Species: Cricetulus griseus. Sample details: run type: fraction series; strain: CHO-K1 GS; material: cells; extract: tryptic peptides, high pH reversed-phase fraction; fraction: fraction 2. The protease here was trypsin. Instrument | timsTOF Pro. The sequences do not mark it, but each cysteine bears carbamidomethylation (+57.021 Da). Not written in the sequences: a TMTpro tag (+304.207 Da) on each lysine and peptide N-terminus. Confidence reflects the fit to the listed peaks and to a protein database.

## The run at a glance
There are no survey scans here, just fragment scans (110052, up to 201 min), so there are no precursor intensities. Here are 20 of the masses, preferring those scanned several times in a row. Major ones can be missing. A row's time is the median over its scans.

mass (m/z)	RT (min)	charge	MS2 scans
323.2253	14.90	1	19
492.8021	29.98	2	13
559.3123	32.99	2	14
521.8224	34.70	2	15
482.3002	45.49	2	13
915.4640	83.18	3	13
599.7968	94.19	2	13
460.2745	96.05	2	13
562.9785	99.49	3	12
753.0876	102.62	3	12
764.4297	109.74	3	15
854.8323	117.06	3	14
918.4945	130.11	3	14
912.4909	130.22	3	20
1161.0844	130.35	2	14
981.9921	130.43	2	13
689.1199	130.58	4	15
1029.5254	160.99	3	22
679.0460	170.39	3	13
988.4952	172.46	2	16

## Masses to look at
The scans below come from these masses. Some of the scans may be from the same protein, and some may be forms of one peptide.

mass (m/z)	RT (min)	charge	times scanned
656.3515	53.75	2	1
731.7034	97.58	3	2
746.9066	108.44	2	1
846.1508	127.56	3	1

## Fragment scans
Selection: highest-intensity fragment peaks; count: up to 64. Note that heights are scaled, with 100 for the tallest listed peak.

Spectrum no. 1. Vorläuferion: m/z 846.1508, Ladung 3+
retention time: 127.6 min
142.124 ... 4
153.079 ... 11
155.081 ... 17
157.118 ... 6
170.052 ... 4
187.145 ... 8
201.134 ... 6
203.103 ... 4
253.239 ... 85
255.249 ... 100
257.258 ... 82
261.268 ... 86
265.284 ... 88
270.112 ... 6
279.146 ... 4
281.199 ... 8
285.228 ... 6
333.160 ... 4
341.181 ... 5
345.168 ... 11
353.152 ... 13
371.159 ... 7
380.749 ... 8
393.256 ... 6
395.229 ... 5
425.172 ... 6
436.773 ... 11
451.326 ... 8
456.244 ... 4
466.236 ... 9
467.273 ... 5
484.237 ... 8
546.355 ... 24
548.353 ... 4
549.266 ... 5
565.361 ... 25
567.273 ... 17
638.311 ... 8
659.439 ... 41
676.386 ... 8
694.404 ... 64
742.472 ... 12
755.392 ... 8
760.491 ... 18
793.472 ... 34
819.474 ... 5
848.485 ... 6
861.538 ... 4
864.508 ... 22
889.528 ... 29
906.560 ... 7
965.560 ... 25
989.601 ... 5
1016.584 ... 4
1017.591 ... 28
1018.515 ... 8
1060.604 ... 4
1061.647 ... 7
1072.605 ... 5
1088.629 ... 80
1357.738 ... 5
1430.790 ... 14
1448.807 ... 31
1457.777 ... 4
What each peak is:
internal PGDT	371.159
y1	451.326
internal PGDTL	484.237
b3	546.355
y2	565.361
b4	659.439
y10++	676.386
y3	694.404
b5-H2O	742.472
b5	760.491
y4	793.472
a6	861.538
y5	864.508
b6	889.528
y6	965.560
a7	989.601
b7	1017.591
b8	1088.629
b11	1357.738
y11-H2O	1430.790
y11	1448.807
Proposed peptide: AGLLTEQAPGDTLTAVENK, 90%
From: Vacuolar protein sorting-associated protein 33B (Vps33b, A0A9J7JHU1)

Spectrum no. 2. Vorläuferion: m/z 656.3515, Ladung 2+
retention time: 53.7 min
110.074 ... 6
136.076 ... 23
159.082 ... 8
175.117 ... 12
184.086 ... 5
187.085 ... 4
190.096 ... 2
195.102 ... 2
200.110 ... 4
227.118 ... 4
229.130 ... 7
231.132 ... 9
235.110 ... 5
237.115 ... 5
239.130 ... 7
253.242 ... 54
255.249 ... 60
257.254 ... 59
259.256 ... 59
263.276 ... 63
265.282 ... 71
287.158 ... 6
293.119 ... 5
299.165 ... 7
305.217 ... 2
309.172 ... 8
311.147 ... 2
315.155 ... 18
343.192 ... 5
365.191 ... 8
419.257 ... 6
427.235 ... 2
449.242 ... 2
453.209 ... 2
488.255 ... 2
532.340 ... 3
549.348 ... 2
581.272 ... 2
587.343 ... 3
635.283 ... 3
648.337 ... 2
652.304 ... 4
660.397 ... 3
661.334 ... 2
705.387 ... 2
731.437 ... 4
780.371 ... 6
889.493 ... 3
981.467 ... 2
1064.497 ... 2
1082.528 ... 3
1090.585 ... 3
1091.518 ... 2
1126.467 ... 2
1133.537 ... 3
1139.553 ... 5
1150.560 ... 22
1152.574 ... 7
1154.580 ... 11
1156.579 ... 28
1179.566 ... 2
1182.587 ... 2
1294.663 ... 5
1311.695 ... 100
What each peak is:
Y immonium	136.076
y1	175.117
b1	419.257
y3	453.209
b2	532.340
y4	581.272
y5-NH3	635.283
y5	652.304
b3	660.397
b4	731.437
y6	780.371
precursor	1311.695
Proposed peptide: NLQAQYDR, 90%
From: Vacuolar protein sorting-associated protein 33B (Vps33b, A0A9J7JHU1)

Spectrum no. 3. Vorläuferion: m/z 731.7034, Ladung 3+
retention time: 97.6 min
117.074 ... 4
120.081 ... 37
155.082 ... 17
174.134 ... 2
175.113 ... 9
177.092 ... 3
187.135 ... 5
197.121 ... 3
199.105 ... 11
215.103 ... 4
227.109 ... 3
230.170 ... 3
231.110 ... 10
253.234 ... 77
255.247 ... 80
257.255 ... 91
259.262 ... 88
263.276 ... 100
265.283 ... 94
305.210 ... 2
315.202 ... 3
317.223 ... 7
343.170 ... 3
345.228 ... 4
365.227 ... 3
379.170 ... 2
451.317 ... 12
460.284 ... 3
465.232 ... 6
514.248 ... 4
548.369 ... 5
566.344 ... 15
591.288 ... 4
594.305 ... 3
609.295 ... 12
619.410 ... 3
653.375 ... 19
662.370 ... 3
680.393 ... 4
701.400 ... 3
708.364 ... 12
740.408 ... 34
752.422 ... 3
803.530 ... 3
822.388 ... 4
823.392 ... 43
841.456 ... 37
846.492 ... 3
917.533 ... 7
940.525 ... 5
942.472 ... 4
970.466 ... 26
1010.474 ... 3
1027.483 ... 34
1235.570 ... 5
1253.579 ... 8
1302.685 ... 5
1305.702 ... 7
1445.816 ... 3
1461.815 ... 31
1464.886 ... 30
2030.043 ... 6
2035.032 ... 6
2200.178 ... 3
What each peak is:
F immonium	120.081
y1	451.317
internal PEVTS	514.248
y2	566.344
b3-H2O	591.288
b3	609.295
y3	653.375
b4	708.364
y4	740.408
b5	823.392
y5	841.456
y6	940.525
b6	970.466
b7	1027.483
b9-H2O	1235.570
b9	1253.579
Proposed peptide: CGSVDFGPEVTSSDK, 99%
From: Vacuolar protein sorting-associated protein 33B (Vps33b, A0A9J7JHU1)

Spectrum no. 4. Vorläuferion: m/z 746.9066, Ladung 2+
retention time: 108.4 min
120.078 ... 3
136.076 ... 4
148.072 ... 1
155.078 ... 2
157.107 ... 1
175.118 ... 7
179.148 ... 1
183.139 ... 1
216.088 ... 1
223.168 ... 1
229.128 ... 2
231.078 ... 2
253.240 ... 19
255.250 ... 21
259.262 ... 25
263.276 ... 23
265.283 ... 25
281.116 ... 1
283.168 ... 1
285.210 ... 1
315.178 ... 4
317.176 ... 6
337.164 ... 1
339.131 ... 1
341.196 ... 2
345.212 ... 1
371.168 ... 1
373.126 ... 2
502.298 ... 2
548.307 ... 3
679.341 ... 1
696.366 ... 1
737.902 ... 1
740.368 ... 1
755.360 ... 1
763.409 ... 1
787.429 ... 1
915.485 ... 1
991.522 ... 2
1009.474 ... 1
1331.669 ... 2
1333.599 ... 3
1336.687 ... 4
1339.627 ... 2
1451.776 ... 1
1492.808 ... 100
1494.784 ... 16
What each peak is:
y1-H2O	157.107
y1	175.118
y4	502.298
precursor-H2O++	737.902
b4	763.409
y7	787.429
y8	915.485
b6	991.522
precursor	1492.808
Proposed peptide: SWQGLDEVVR, 90%
From: Vacuolar protein sorting-associated protein 33B (Vps33b, A0A9J7JHU1)

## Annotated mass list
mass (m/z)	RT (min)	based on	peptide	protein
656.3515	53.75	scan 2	NLQAQYDR	Vps33b
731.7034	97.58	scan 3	CGSVDFGPEVTSSDK	Vps33b
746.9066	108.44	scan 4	SWQGLDEVVR	Vps33b
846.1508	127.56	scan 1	AGLLTEQAPGDTLTAVENK	Vps33b

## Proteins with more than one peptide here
- Scans 1, 2, 3 and 4: 4 peptides of Vacuolar protein sorting-associated protein 33B (Vps33b, A0A9J7JHU1). These scans cover residues 259-273, 307-314, 440-458 and 545-554 of its 629 residues.